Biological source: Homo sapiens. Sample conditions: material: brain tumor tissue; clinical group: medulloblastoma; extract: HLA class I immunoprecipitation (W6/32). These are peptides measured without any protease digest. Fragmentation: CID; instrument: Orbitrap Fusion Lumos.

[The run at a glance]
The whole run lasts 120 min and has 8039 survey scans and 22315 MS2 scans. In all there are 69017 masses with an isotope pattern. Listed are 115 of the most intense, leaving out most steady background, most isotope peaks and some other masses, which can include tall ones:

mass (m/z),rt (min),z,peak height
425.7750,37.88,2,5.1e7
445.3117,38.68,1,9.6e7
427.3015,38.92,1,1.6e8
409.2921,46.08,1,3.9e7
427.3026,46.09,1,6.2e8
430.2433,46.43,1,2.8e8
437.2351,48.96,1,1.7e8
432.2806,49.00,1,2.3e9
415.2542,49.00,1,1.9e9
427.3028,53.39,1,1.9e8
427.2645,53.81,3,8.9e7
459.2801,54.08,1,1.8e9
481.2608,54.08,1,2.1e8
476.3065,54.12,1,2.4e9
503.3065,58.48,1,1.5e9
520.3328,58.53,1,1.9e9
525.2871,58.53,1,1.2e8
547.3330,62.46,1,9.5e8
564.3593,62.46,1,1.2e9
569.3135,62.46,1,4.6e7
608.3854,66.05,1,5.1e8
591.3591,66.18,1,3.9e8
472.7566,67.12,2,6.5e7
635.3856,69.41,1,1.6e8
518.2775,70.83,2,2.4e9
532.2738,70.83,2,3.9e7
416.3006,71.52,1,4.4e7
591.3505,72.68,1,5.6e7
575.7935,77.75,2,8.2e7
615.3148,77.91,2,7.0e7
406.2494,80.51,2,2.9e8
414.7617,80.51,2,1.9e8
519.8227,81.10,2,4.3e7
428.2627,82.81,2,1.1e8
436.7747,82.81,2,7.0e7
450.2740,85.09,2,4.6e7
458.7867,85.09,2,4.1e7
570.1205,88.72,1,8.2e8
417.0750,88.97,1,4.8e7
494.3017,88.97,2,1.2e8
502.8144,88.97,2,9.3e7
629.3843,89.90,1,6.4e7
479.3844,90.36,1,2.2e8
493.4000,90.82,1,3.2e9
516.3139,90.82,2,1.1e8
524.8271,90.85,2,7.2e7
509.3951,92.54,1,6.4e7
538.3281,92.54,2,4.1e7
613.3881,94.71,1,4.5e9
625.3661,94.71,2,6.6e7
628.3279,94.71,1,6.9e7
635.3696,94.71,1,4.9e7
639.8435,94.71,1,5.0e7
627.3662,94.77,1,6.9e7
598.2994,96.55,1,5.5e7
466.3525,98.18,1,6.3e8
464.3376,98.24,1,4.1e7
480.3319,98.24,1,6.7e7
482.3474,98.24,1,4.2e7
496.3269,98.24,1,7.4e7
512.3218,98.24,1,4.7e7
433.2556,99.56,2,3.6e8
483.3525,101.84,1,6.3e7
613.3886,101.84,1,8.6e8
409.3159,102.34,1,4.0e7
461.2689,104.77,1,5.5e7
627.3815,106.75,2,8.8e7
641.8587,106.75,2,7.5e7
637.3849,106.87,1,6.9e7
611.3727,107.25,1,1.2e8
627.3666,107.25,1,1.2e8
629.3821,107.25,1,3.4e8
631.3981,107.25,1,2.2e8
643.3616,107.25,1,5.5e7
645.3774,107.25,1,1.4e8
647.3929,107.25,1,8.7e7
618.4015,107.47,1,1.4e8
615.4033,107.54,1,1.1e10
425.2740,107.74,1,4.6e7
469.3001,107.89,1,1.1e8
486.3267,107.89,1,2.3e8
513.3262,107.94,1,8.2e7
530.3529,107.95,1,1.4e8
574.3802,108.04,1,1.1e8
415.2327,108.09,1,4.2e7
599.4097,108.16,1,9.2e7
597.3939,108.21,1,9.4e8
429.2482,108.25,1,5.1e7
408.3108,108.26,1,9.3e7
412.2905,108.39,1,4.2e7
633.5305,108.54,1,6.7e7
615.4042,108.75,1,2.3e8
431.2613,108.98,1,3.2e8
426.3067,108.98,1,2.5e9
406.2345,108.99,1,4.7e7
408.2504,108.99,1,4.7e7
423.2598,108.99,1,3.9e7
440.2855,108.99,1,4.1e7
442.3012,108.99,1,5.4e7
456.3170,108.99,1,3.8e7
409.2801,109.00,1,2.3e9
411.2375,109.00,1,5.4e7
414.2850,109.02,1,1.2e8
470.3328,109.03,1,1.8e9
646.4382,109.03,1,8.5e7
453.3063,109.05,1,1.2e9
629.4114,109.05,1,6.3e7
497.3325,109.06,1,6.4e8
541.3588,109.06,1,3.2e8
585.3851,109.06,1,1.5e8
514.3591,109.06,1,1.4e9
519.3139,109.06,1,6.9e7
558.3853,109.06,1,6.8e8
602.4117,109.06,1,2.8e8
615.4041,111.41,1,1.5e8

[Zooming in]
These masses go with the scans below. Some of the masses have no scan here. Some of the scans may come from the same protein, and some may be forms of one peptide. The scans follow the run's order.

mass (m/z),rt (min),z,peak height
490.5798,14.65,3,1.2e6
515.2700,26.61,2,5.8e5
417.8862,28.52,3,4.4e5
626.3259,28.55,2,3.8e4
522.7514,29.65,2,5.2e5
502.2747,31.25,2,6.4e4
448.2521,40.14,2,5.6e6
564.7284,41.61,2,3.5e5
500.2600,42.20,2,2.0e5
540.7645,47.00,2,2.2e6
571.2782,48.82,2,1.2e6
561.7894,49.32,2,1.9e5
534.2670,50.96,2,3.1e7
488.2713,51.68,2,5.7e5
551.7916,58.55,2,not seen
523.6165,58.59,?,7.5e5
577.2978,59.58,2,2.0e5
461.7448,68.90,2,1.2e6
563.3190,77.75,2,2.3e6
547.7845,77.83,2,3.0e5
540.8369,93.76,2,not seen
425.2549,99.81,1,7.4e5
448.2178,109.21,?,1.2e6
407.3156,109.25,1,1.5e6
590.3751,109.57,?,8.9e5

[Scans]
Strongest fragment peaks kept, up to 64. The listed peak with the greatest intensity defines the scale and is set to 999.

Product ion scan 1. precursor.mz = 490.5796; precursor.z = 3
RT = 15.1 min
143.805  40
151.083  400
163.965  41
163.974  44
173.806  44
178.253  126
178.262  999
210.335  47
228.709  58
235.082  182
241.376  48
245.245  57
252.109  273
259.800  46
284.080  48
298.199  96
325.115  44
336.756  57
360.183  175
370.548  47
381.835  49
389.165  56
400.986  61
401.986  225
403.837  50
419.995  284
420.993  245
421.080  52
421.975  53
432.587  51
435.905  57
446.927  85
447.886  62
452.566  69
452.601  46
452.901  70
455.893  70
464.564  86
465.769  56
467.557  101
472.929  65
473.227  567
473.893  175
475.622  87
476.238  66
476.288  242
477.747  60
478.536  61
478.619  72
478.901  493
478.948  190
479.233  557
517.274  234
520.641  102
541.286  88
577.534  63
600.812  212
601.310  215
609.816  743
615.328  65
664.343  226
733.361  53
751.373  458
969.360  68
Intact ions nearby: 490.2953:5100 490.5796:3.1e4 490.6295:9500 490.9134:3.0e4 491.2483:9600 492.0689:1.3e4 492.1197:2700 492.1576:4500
Peak annotations: none made
Best match: unidentified

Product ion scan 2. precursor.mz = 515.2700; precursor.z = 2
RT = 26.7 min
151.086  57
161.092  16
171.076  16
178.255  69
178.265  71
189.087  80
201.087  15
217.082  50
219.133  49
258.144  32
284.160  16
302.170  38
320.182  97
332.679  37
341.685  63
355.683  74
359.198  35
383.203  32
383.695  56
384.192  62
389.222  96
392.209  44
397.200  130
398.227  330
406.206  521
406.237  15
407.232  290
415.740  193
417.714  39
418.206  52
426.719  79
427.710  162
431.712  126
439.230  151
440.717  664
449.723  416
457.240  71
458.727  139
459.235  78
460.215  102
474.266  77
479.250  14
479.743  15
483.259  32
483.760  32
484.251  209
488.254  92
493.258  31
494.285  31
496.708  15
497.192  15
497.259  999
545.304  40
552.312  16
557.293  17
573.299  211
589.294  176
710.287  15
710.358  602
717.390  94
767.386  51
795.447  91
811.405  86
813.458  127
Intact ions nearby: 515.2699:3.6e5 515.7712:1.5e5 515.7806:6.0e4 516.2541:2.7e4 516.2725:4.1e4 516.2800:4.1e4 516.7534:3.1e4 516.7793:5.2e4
Peak annotations: y2 219.133; y3 320.182; y4 457.240; y7 813.458; y7²⁺ 407.232; b2 217.082; b4 460.215; b5 573.299; b6 710.358; b6²⁺ 355.683; b7 811.405; b7²⁺ 406.206; b8²⁺ 449.723; y3-H2O 302.170; y4-H2O 439.230; y5-H2O 552.312; y7-H2O 795.447; y7-H2O²⁺ 398.227; b7-H2O²⁺ 397.200; b8-H2O²⁺ 440.717; a2 189.087; a5 545.304; internal-SRIH 494.285
Best match: SESRIHTSL [99%]
Looks chimeric with: AEIKDGERL [z=2] - b2 201.087; y4 474.266; b5 557.293; y5 589.294; y6 717.390

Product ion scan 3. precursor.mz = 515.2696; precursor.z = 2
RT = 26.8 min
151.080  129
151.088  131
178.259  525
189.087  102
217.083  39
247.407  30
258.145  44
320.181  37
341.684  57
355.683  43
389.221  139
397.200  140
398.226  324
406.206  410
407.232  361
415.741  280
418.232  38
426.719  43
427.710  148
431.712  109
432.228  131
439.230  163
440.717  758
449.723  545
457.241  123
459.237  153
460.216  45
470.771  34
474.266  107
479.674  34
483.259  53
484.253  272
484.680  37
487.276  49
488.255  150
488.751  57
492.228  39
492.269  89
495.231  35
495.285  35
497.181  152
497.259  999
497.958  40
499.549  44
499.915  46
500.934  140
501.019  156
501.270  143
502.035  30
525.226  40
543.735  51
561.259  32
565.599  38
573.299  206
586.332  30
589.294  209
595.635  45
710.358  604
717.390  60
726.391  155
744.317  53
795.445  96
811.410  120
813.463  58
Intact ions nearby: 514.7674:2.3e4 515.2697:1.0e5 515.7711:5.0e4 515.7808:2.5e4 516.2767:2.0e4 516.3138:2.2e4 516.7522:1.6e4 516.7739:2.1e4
Same precursor as scan 2 and at about the same time. Recurring here: that scan's b6²⁺, b7, b7²⁺, b8²⁺, y3, y4, y7 and y7²⁺.
Peak annotations: y3 320.181; y4 457.241; y7 813.463; y7²⁺ 407.232; b2 217.083; b4 460.216; b5 573.299; b6 710.358; b6²⁺ 355.683; b7 811.410; b7²⁺ 406.206; b8²⁺ 449.723; y4-H2O 439.230; y7-H2O 795.445; y7-H2O²⁺ 398.226; b7-H2O²⁺ 397.200; b8-H2O²⁺ 440.717; a2 189.087
Best match: SESRIHTSL [99%]

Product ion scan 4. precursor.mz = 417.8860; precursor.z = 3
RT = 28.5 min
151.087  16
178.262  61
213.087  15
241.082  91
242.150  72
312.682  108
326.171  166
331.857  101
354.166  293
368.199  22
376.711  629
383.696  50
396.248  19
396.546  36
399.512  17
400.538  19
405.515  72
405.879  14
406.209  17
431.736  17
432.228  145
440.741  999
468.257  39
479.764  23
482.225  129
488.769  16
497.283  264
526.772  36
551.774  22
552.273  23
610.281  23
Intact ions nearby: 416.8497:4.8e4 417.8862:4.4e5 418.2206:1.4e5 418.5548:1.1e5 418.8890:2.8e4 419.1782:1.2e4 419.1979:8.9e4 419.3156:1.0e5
Peak annotations: y4 468.257; y5²⁺ 312.682; y6²⁺ 376.711; y7²⁺ 440.741; y8²⁺ 497.283; y8³⁺ 331.857; y2-H2O 242.150; y6-NH3²⁺ 368.199; y7-NH3²⁺ 432.228; y8-NH3²⁺ 488.769; b2-H2O 241.082; b3-H2O 354.166; b4-H2O 482.225; b5-H2O 610.281; b6-H2O²⁺ 383.696; b9-H2O²⁺ 551.774; b9-H2O²⁺ iso1 552.273
Best match: EEIQQRAHQI [99%]

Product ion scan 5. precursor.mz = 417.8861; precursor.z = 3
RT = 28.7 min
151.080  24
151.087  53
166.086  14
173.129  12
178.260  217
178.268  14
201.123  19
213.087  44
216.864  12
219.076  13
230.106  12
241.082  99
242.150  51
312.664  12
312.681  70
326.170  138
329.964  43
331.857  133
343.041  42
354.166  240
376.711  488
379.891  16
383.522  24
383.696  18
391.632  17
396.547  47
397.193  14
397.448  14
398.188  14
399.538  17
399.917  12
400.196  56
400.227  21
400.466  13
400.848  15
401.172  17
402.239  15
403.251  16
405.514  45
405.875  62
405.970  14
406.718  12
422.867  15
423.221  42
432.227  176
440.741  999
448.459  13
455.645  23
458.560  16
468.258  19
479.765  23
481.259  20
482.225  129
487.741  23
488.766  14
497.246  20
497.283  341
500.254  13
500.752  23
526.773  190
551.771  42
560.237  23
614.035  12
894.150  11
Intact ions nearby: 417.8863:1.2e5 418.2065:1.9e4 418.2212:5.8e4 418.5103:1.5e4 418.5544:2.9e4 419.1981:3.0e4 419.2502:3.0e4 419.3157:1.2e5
Same precursor as scan 4 and at about the same time. Shared peaks include that scan's y4, y5²⁺, y6²⁺, y7²⁺, y8²⁺ and y8³⁺.
Peak annotations: y4 468.258; y5²⁺ 312.681; y6²⁺ 376.711; y7²⁺ 440.741; y8²⁺ 497.283; y8³⁺ 331.857; y2-H2O 242.150; y7-NH3²⁺ 432.227; y8-NH3²⁺ 488.766; b2-H2O 241.082; b3-H2O 354.166; b4-H2O 482.225; b6-H2O²⁺ 383.696; b8-H2O²⁺ 487.741; b9-H2O²⁺ 551.771
Best match: EEIQQRAHQI [99%]

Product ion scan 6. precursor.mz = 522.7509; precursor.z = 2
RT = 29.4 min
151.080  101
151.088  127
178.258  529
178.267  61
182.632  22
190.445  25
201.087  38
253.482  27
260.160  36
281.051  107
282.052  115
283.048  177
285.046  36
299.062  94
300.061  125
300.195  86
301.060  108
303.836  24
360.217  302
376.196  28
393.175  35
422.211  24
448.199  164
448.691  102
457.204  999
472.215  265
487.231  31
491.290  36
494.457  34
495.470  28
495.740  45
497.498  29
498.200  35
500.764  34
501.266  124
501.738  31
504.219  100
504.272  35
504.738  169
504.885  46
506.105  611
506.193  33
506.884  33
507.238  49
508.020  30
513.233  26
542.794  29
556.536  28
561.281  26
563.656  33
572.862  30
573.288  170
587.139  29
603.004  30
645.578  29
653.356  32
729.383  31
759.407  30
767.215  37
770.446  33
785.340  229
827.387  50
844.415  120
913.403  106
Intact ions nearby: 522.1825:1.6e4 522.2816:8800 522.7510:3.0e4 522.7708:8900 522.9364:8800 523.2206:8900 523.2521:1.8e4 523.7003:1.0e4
Peak annotations: y2 260.160; y5 573.288; y6 729.383; y7 844.415; y8²⁺ 487.231; b2 201.087; b4 472.215; b7 785.340; b7²⁺ 393.175; b8 913.403; b8²⁺ 457.204; y7-NH3 827.387; b8-H2O²⁺ 448.199; b8-NH3²⁺ 448.691
Best match: AEDRPSEQL [99%]

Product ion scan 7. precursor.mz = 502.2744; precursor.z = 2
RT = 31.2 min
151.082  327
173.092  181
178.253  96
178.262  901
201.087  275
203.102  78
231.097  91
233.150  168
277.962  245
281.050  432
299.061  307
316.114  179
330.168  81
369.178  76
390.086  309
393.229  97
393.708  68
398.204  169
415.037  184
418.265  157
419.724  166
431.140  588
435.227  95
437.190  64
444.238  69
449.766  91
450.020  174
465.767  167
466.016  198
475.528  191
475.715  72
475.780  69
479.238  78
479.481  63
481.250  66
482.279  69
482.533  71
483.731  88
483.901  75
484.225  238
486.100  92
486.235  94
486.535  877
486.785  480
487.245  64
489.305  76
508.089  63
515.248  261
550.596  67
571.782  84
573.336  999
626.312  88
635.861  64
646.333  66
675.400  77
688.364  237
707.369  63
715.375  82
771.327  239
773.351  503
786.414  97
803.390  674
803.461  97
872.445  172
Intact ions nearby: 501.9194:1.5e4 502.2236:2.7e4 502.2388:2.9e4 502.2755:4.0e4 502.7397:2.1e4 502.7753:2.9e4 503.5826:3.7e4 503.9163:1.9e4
Peak annotations: y4 418.265; y5 489.305; y7 675.400; y8 803.461; b2 201.087; b5 515.248; b9 872.445; y8-H2O²⁺ 393.229; a2 173.092
Best match: AEQSVAKASL [90%]
Looks chimeric with: AEDDPSRTL [z=2] - y2 233.150; b3 316.114; b4 431.140; y5 573.336; y6 688.364; b7 771.327; y7 803.390

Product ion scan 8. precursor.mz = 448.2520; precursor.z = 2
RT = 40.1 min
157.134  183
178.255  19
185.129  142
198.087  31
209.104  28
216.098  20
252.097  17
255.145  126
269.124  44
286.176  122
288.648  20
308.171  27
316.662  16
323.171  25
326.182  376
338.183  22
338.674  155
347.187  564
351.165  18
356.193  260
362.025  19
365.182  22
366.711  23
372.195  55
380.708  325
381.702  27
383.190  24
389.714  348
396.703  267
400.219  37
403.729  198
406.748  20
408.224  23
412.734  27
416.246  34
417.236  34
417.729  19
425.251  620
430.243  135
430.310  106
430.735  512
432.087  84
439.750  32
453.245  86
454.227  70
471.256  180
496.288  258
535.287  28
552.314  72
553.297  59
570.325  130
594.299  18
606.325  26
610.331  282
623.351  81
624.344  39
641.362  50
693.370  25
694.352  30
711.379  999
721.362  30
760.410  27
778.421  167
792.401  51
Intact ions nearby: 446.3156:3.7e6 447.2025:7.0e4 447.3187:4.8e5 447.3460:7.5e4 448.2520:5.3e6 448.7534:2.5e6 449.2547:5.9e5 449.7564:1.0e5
Peak annotations: y2 255.145; y3 326.182; y4 425.251; y5 496.288; y6 610.331; y7 711.379; y7²⁺ 356.193; y8²⁺ 412.734; b2 185.129; b3 286.176; b4 400.219; b5 471.256; b6 570.325; b7 641.362; b8 778.421; b8²⁺ 389.714; y3-H2O 308.171; y7-H2O 693.370; y7-NH3 694.352; y7-H2O²⁺ 347.187; y8-H2O²⁺ 403.729; b4-NH3 383.190; b5-H2O 453.245; b5-NH3 454.227; b6-H2O 552.314; b6-NH3 553.297; b7-H2O 623.351; b8-H2O 760.410; b8-H2O²⁺ 380.708; a2 157.134; internal-TN-H2O 198.087; internal-AH 209.104; internal-TN 216.098
Best match: ALTNAVAHV [99%]

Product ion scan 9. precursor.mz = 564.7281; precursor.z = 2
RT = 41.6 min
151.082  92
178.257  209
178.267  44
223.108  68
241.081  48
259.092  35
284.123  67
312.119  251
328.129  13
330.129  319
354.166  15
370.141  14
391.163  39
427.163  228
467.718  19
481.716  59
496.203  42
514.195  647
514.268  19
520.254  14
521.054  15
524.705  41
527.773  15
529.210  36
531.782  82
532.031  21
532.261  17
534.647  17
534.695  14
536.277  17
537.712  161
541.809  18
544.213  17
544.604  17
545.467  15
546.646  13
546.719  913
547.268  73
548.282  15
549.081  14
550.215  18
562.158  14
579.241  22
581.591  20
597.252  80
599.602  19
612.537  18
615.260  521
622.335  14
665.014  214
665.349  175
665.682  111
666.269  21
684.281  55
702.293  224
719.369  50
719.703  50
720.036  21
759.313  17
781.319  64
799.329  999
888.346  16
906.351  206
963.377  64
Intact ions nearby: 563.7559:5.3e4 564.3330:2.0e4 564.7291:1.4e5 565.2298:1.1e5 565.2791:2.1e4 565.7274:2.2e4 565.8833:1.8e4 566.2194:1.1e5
Peak annotations: y2 223.108; y3 370.141; y4 427.163; y5 514.195; y8 799.329; b2 259.092; b3 330.129; b6 615.260; b7 702.293; b8 759.313; b9 906.351; b10 963.377; y8-H2O 781.319; b2-H2O 241.081; b3-H2O 312.119; b5-H2O 496.203; b6-H2O 597.252; b7-H2O 684.281; b9-H2O 888.346
Best match: EEAPSTSGM(+15.99)GF [99%]

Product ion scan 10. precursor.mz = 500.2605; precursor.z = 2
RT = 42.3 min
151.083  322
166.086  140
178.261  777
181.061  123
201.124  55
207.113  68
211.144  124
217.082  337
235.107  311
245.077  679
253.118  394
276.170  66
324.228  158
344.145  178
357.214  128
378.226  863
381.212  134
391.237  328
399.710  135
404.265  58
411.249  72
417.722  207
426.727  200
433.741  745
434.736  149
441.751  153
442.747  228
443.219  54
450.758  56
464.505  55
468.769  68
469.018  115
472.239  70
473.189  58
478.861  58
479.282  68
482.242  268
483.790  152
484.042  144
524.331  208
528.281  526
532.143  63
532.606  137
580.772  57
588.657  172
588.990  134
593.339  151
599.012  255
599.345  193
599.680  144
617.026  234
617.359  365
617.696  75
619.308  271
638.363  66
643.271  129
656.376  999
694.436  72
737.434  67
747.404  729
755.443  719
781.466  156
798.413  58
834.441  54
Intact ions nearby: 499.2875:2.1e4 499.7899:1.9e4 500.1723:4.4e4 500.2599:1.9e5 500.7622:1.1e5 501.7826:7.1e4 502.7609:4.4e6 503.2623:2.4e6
Peak annotations: y1 166.086; y2 253.118; y3 381.212; y4 528.281; y5 656.376; y6 755.443; y6²⁺ 378.226; y7²⁺ 442.747; b2 245.077; b3 344.145; b4 472.239; b5 619.308; b6 747.404; b7 834.441; b7²⁺ 417.722; y2-H2O 235.107; y5-H2O 638.363; y6-H2O 737.434; y7-H2O²⁺ 433.741; a2 217.082; internal-KF 276.170; internal-EVK 357.214; internal-KFK 404.265
Best match: DEVKFKSF [99%]

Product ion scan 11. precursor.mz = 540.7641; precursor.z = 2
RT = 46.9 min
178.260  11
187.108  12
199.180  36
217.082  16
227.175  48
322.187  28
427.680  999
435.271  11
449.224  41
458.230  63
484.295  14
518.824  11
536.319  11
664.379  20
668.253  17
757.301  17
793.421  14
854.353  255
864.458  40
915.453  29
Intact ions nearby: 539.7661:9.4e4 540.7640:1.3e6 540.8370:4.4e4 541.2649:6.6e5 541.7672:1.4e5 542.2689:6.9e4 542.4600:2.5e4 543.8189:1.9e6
Peak annotations: y5 536.319; y6 664.379; y7 793.421; y8 864.458; b2 217.082; b9 915.453
Best match: DTAEQVIASF [90%]

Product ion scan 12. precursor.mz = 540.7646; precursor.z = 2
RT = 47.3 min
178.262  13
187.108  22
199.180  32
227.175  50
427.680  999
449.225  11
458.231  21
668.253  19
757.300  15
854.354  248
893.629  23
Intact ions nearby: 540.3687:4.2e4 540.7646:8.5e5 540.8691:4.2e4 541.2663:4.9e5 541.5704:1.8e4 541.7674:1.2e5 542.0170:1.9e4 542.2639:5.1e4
Peak annotations: none made
Best match: unidentified

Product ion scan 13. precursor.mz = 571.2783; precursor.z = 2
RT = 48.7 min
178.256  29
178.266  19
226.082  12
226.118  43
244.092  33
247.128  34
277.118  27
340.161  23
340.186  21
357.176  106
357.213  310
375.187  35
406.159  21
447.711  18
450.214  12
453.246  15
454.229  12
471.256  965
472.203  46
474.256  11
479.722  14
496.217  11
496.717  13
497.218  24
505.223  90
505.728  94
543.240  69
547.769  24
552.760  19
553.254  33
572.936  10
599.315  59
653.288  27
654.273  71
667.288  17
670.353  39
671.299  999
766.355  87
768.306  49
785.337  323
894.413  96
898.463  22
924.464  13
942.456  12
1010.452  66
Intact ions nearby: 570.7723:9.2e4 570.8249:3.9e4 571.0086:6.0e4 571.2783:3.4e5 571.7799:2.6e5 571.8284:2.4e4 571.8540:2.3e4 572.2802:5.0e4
Peak annotations: y3 357.213; y4 471.256; y5 599.315; y6 670.353; y8 898.463; b2 244.092; b3 357.176; b4 472.203; b5 543.240; b6 671.299; b7 785.337; b9 1010.452; y3-NH3 340.186; y4-H2O 453.246; y4-NH3 454.229; b2-H2O 226.082; b6-H2O 653.288; b6-NH3 654.273; internal-PQ 226.118; internal-QNP 340.161
Best match: NEIDAQNPQI [99%]

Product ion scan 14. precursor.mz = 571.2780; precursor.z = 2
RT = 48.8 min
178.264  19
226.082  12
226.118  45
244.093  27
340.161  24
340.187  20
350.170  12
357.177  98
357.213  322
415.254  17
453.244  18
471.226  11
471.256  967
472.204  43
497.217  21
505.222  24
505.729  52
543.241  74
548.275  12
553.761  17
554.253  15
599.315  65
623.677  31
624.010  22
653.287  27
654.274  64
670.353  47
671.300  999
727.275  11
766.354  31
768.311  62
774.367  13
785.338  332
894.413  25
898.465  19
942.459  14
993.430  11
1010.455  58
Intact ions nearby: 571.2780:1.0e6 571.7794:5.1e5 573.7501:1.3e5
Same precursor as scan 13 and at about the same time. Recurring here: scan 13's b6, b7, b9, y3, y4, y5, y6 and y8.
Peak annotations: y3 357.213; y4 471.256; y5 599.315; y6 670.353; y8 898.465; b2 244.093; b3 357.177; b4 472.204; b5 543.241; b6 671.300; b7 785.338; b9 1010.455; y3-NH3 340.187; y4-H2O 453.244; b2-H2O 226.082; b6-H2O 653.287; b6-NH3 654.274; b7-NH3 768.311; b9-NH3 993.430; internal-PQ 226.118; internal-QNP 340.161
Best match: NEIDAQNPQI [99%]

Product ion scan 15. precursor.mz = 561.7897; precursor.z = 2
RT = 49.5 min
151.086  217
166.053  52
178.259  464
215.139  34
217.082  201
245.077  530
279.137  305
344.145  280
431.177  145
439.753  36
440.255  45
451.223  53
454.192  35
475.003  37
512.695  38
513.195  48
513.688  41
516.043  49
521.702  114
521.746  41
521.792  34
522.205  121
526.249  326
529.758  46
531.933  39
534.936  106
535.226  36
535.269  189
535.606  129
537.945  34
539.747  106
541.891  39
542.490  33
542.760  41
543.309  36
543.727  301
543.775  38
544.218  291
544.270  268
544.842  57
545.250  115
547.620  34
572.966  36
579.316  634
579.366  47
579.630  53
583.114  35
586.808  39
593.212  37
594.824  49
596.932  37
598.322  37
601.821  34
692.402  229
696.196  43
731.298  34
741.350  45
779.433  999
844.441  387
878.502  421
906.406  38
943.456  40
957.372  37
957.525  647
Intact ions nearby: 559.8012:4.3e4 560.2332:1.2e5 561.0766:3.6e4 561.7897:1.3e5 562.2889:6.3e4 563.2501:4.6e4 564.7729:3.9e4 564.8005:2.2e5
Peak annotations: y1 166.053; y2 279.137; y4 451.223; y5 579.316; y6 692.402; y7 779.433; y8 878.502; y8²⁺ 439.753; b2 245.077; b3 344.145; b4 431.177; b8 844.441; b9 957.525; y2-CH4SO 215.139; b5-H2O 526.249; a2 217.082
Best match: DEVSLKTAIM(+15.99) [99%]

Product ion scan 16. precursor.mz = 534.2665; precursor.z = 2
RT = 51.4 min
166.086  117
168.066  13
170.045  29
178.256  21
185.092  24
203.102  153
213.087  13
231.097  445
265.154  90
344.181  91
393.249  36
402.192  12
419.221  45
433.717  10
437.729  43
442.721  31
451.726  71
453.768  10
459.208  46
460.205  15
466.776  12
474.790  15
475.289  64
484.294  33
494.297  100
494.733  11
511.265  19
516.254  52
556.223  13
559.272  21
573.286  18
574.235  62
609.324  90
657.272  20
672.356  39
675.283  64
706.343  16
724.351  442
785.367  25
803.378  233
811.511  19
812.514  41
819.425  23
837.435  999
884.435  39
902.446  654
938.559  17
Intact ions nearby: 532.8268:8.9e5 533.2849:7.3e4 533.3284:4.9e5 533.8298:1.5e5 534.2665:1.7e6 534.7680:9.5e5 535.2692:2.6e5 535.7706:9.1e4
Peak annotations: y1 166.086; y2 265.154; y3 393.249; y4 494.297; y5 609.324; y6 724.351; y7 837.435; y7²⁺ 419.221; b2 231.097; b3 344.181; b4 459.208; b5 574.235; b6 675.283; b7 803.378; b7²⁺ 402.192; b8 902.446; b8²⁺ 451.726; y6-H2O 706.343; y7-H2O 819.425; b2-H2O 213.087; b5-H2O 556.223; b6-H2O 657.272; b7-H2O 785.367; b8-H2O 884.435; b8-H2O²⁺ 442.721; a2 203.102; internal-DDTK 460.205
Best match: TEIDDTKVF [99%]

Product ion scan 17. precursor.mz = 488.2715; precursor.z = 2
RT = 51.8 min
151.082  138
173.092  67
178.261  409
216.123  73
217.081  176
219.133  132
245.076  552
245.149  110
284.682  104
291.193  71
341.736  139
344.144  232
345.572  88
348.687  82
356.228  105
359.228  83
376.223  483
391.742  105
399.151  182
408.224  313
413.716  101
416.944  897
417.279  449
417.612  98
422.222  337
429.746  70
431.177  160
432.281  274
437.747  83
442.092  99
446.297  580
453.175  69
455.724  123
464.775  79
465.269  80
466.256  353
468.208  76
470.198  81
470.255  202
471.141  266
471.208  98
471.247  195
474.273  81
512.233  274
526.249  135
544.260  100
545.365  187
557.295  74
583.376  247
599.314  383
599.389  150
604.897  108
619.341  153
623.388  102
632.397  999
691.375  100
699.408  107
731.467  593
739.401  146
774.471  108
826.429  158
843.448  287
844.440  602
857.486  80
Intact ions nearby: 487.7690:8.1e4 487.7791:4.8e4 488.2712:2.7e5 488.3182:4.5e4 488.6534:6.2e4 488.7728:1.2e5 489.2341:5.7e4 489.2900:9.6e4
Relative to scan 15, the neutral mass is about 147.04 Da lighter. The peaks in common include that scan's b2, b3, b4 and b8. Moved by the same mass: that scan's y5 to 432.281 (y4 here), y6 to 545.365 (y5 here), y7 to 632.397 (y6 here), y8 to 731.467 (y7 here).
Peak annotations: y4 432.281; y5 545.365; y6 632.397; y7 731.467; b2 245.076; b3 344.144; b4 431.177; b5 544.260; b8 844.440; b5-H2O 526.249; b8-H2O 826.429; b8-H2O²⁺ 413.716; a2 217.081
Best match: DEVSLKTAI [99%]

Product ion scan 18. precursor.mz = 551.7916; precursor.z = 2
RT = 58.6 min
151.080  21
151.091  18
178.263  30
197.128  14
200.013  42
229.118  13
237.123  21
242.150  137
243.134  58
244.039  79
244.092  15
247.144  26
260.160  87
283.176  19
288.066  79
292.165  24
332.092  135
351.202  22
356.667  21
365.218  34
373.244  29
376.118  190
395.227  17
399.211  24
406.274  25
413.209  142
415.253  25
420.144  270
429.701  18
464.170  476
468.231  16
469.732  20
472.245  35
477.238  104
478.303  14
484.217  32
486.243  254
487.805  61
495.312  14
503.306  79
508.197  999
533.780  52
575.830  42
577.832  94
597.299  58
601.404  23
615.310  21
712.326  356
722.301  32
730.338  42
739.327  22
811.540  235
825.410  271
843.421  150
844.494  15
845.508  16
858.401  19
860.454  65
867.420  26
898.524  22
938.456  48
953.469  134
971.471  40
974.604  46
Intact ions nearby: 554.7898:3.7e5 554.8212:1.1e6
Peak annotations: y2 260.160; y7 860.454; b2 243.134; b5 615.310; b7 843.421; b8 971.471; y2-H2O 242.150; b4-H2O 484.217; b5-H2O 597.299; b7-H2O 825.410; b8-H2O 953.469
Best match: LEMQLVEQL [50%] or ELIEMNLQI [20%]

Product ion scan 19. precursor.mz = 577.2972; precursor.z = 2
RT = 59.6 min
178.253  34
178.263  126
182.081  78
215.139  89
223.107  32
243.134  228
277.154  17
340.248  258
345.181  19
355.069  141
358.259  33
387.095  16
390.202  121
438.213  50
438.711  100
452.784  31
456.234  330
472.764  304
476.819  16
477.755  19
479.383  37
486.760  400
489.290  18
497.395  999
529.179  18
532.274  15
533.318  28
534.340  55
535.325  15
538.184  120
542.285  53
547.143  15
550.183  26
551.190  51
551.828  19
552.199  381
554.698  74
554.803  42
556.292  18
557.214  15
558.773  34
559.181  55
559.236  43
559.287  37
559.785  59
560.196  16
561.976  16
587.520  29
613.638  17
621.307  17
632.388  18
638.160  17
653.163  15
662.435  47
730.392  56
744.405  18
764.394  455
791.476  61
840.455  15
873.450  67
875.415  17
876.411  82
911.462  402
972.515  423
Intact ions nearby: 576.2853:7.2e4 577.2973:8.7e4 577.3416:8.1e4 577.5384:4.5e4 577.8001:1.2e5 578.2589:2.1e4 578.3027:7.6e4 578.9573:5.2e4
Peak annotations: y1 182.081; y6 764.394; y7 911.462; y7²⁺ 456.234; b2 243.134; b3 390.202; b6 744.405; b7 873.450; b8 972.515; b8²⁺ 486.760; b8-H2O²⁺ 477.755; a2 215.139
Best match: LEFPTREVY [99%]

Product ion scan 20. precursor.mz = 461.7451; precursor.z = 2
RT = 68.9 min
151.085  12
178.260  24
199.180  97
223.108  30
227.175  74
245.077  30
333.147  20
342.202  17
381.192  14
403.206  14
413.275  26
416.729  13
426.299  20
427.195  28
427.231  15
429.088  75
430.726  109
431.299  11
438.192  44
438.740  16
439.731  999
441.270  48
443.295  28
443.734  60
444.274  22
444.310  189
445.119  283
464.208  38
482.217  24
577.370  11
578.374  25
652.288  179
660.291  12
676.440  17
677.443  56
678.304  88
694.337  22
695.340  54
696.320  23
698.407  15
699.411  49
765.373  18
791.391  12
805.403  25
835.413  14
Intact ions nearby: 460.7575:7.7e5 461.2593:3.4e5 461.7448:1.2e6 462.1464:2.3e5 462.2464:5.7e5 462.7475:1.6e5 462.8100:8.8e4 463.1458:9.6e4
Peak annotations: none made
Best match: no confident match

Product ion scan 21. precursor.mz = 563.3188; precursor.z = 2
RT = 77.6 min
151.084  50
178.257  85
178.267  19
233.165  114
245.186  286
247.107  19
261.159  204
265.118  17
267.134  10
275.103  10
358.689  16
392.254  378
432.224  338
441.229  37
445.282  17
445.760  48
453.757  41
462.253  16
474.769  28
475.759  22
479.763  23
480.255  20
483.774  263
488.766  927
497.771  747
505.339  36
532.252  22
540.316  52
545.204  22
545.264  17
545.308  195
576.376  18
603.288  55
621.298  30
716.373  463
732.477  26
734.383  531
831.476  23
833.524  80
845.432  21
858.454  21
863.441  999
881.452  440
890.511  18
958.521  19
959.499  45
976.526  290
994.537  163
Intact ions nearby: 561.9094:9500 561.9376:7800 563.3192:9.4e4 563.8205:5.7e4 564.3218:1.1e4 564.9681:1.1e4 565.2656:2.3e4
Peak annotations: y2 245.186; y3 392.254; y4 505.339; y5 576.376; y6 732.477; y7 833.524; b5 621.298; b6 734.383; b7 881.452; b7²⁺ 441.229; b8 994.537; b8²⁺ 497.771; b2-H2O 275.103; b4-H2O 532.252; b5-H2O 603.288; b6-H2O 716.373; b6-H2O²⁺ 358.689; b7-H2O 863.441; b7-H2O²⁺ 432.224; b8-H2O 976.526; b8-H2O²⁺ 488.766; a2 265.118; internal-LF-CO 233.165; internal-LF 261.159; internal-ALFL 445.282
Best match: EYTRALFLL [99%]

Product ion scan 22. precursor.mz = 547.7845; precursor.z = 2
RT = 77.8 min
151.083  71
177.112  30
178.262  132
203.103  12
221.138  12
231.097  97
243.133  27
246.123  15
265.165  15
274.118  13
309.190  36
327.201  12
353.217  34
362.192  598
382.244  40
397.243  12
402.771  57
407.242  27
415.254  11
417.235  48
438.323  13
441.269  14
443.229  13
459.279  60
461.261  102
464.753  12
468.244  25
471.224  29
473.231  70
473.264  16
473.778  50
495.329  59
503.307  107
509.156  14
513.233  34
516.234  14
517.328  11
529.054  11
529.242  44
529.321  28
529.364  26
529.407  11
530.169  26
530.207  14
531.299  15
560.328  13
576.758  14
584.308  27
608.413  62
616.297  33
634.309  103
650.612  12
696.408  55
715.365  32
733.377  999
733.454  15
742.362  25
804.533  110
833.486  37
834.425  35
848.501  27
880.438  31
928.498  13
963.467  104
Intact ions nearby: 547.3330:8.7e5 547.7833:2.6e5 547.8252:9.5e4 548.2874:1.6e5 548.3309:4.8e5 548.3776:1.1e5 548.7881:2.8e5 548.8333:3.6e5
Peak annotations: y3 362.192; y4 461.261; y5 560.328; b5 634.309; b6 733.377; b7 834.425; b8 963.467; y2-H2O 243.133; b5-H2O 616.297; b6-H2O 715.365; a2 231.097
Best match: EEIYVVTEL [90%] or EVELYVTEI [5%]
Looks chimeric with: QYPVIIHLI [z=2] - y3 382.244; y4 495.329; y5 608.413; y7 804.533

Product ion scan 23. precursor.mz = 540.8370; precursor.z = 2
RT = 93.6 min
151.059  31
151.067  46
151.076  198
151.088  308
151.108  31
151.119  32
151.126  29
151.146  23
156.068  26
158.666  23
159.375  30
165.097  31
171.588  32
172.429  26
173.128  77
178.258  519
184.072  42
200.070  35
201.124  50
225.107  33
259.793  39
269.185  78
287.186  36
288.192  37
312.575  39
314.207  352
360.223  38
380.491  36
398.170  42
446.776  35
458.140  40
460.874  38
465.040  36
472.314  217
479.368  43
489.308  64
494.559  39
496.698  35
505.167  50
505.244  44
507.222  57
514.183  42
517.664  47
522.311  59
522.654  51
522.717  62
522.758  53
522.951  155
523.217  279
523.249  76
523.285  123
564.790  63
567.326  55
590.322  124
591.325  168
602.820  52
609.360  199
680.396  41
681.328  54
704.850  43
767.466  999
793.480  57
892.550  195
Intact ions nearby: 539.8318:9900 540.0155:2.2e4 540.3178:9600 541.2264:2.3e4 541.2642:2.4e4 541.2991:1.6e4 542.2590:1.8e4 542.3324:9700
Peak annotations: y3 288.192; y5 472.314; y8 767.466; b2 201.124; b3 314.207; b6 609.360; b7 680.396; b8 793.480; b9 892.550; a2 173.128
Best match: SLLPPTALVGL [99%]

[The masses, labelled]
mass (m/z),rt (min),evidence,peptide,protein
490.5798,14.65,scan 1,unknown,-
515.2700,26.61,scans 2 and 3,SESRIHTSL,DAAM1
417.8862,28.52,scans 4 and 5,EEIQQRAHQI,SNAP23
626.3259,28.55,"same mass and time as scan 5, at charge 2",EEIQQRAHQI,SNAP23
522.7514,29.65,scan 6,AEDRPSEQL,HDAC7
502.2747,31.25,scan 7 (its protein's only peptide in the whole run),AEQSVAKASL,ZNF517 (rests on one peptide)
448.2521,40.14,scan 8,ALTNAVAHV,HBA1 (or a close relative)
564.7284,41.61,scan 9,EEAPSTSGM(+15.99)GF,SDE2
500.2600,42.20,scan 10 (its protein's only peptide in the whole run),DEVKFKSF,JADE2 (rests on one peptide)
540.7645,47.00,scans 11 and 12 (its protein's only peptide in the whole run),DTAEQVIASF,ACTN2 (rests on one peptide)
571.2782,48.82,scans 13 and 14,NEIDAQNPQI,SNAP23
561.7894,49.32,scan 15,DEVSLKTAIM(+15.99),DAAM1
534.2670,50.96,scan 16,TEIDDTKVF,DAAM1
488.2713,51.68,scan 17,DEVSLKTAI,DAAM1
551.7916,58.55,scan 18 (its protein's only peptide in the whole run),LEMQLVEQL (only a guess),"DRC3, if the peptide is right (rests on one peptide)"
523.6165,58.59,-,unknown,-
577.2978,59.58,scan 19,LEFPTREVY,DOCK8
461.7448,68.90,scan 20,unknown,-
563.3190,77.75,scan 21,EYTRALFLL,MAU2
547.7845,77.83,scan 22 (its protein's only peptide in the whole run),EEIYVVTEL,NLK (rests on one peptide)
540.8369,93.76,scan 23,SLLPPTALVGL,SEC23A
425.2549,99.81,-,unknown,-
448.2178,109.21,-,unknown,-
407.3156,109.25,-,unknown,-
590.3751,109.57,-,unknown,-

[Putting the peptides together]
- Scans 2, 3, 15, 16 and 17: 4 peptides of Disheveled-associated activator of morphogenesis 1 (DAAM1, Q9Y4D1). These scans cover residues 173-181, 273-282 and 629-637 of its 1078 residues.
- Scans 4, 5, 13 and 14: 2 peptides of Synaptosomal-associated protein 23 (SNAP23, O00161). These scans cover residues 7-16 and 175-184 of its 211 residues.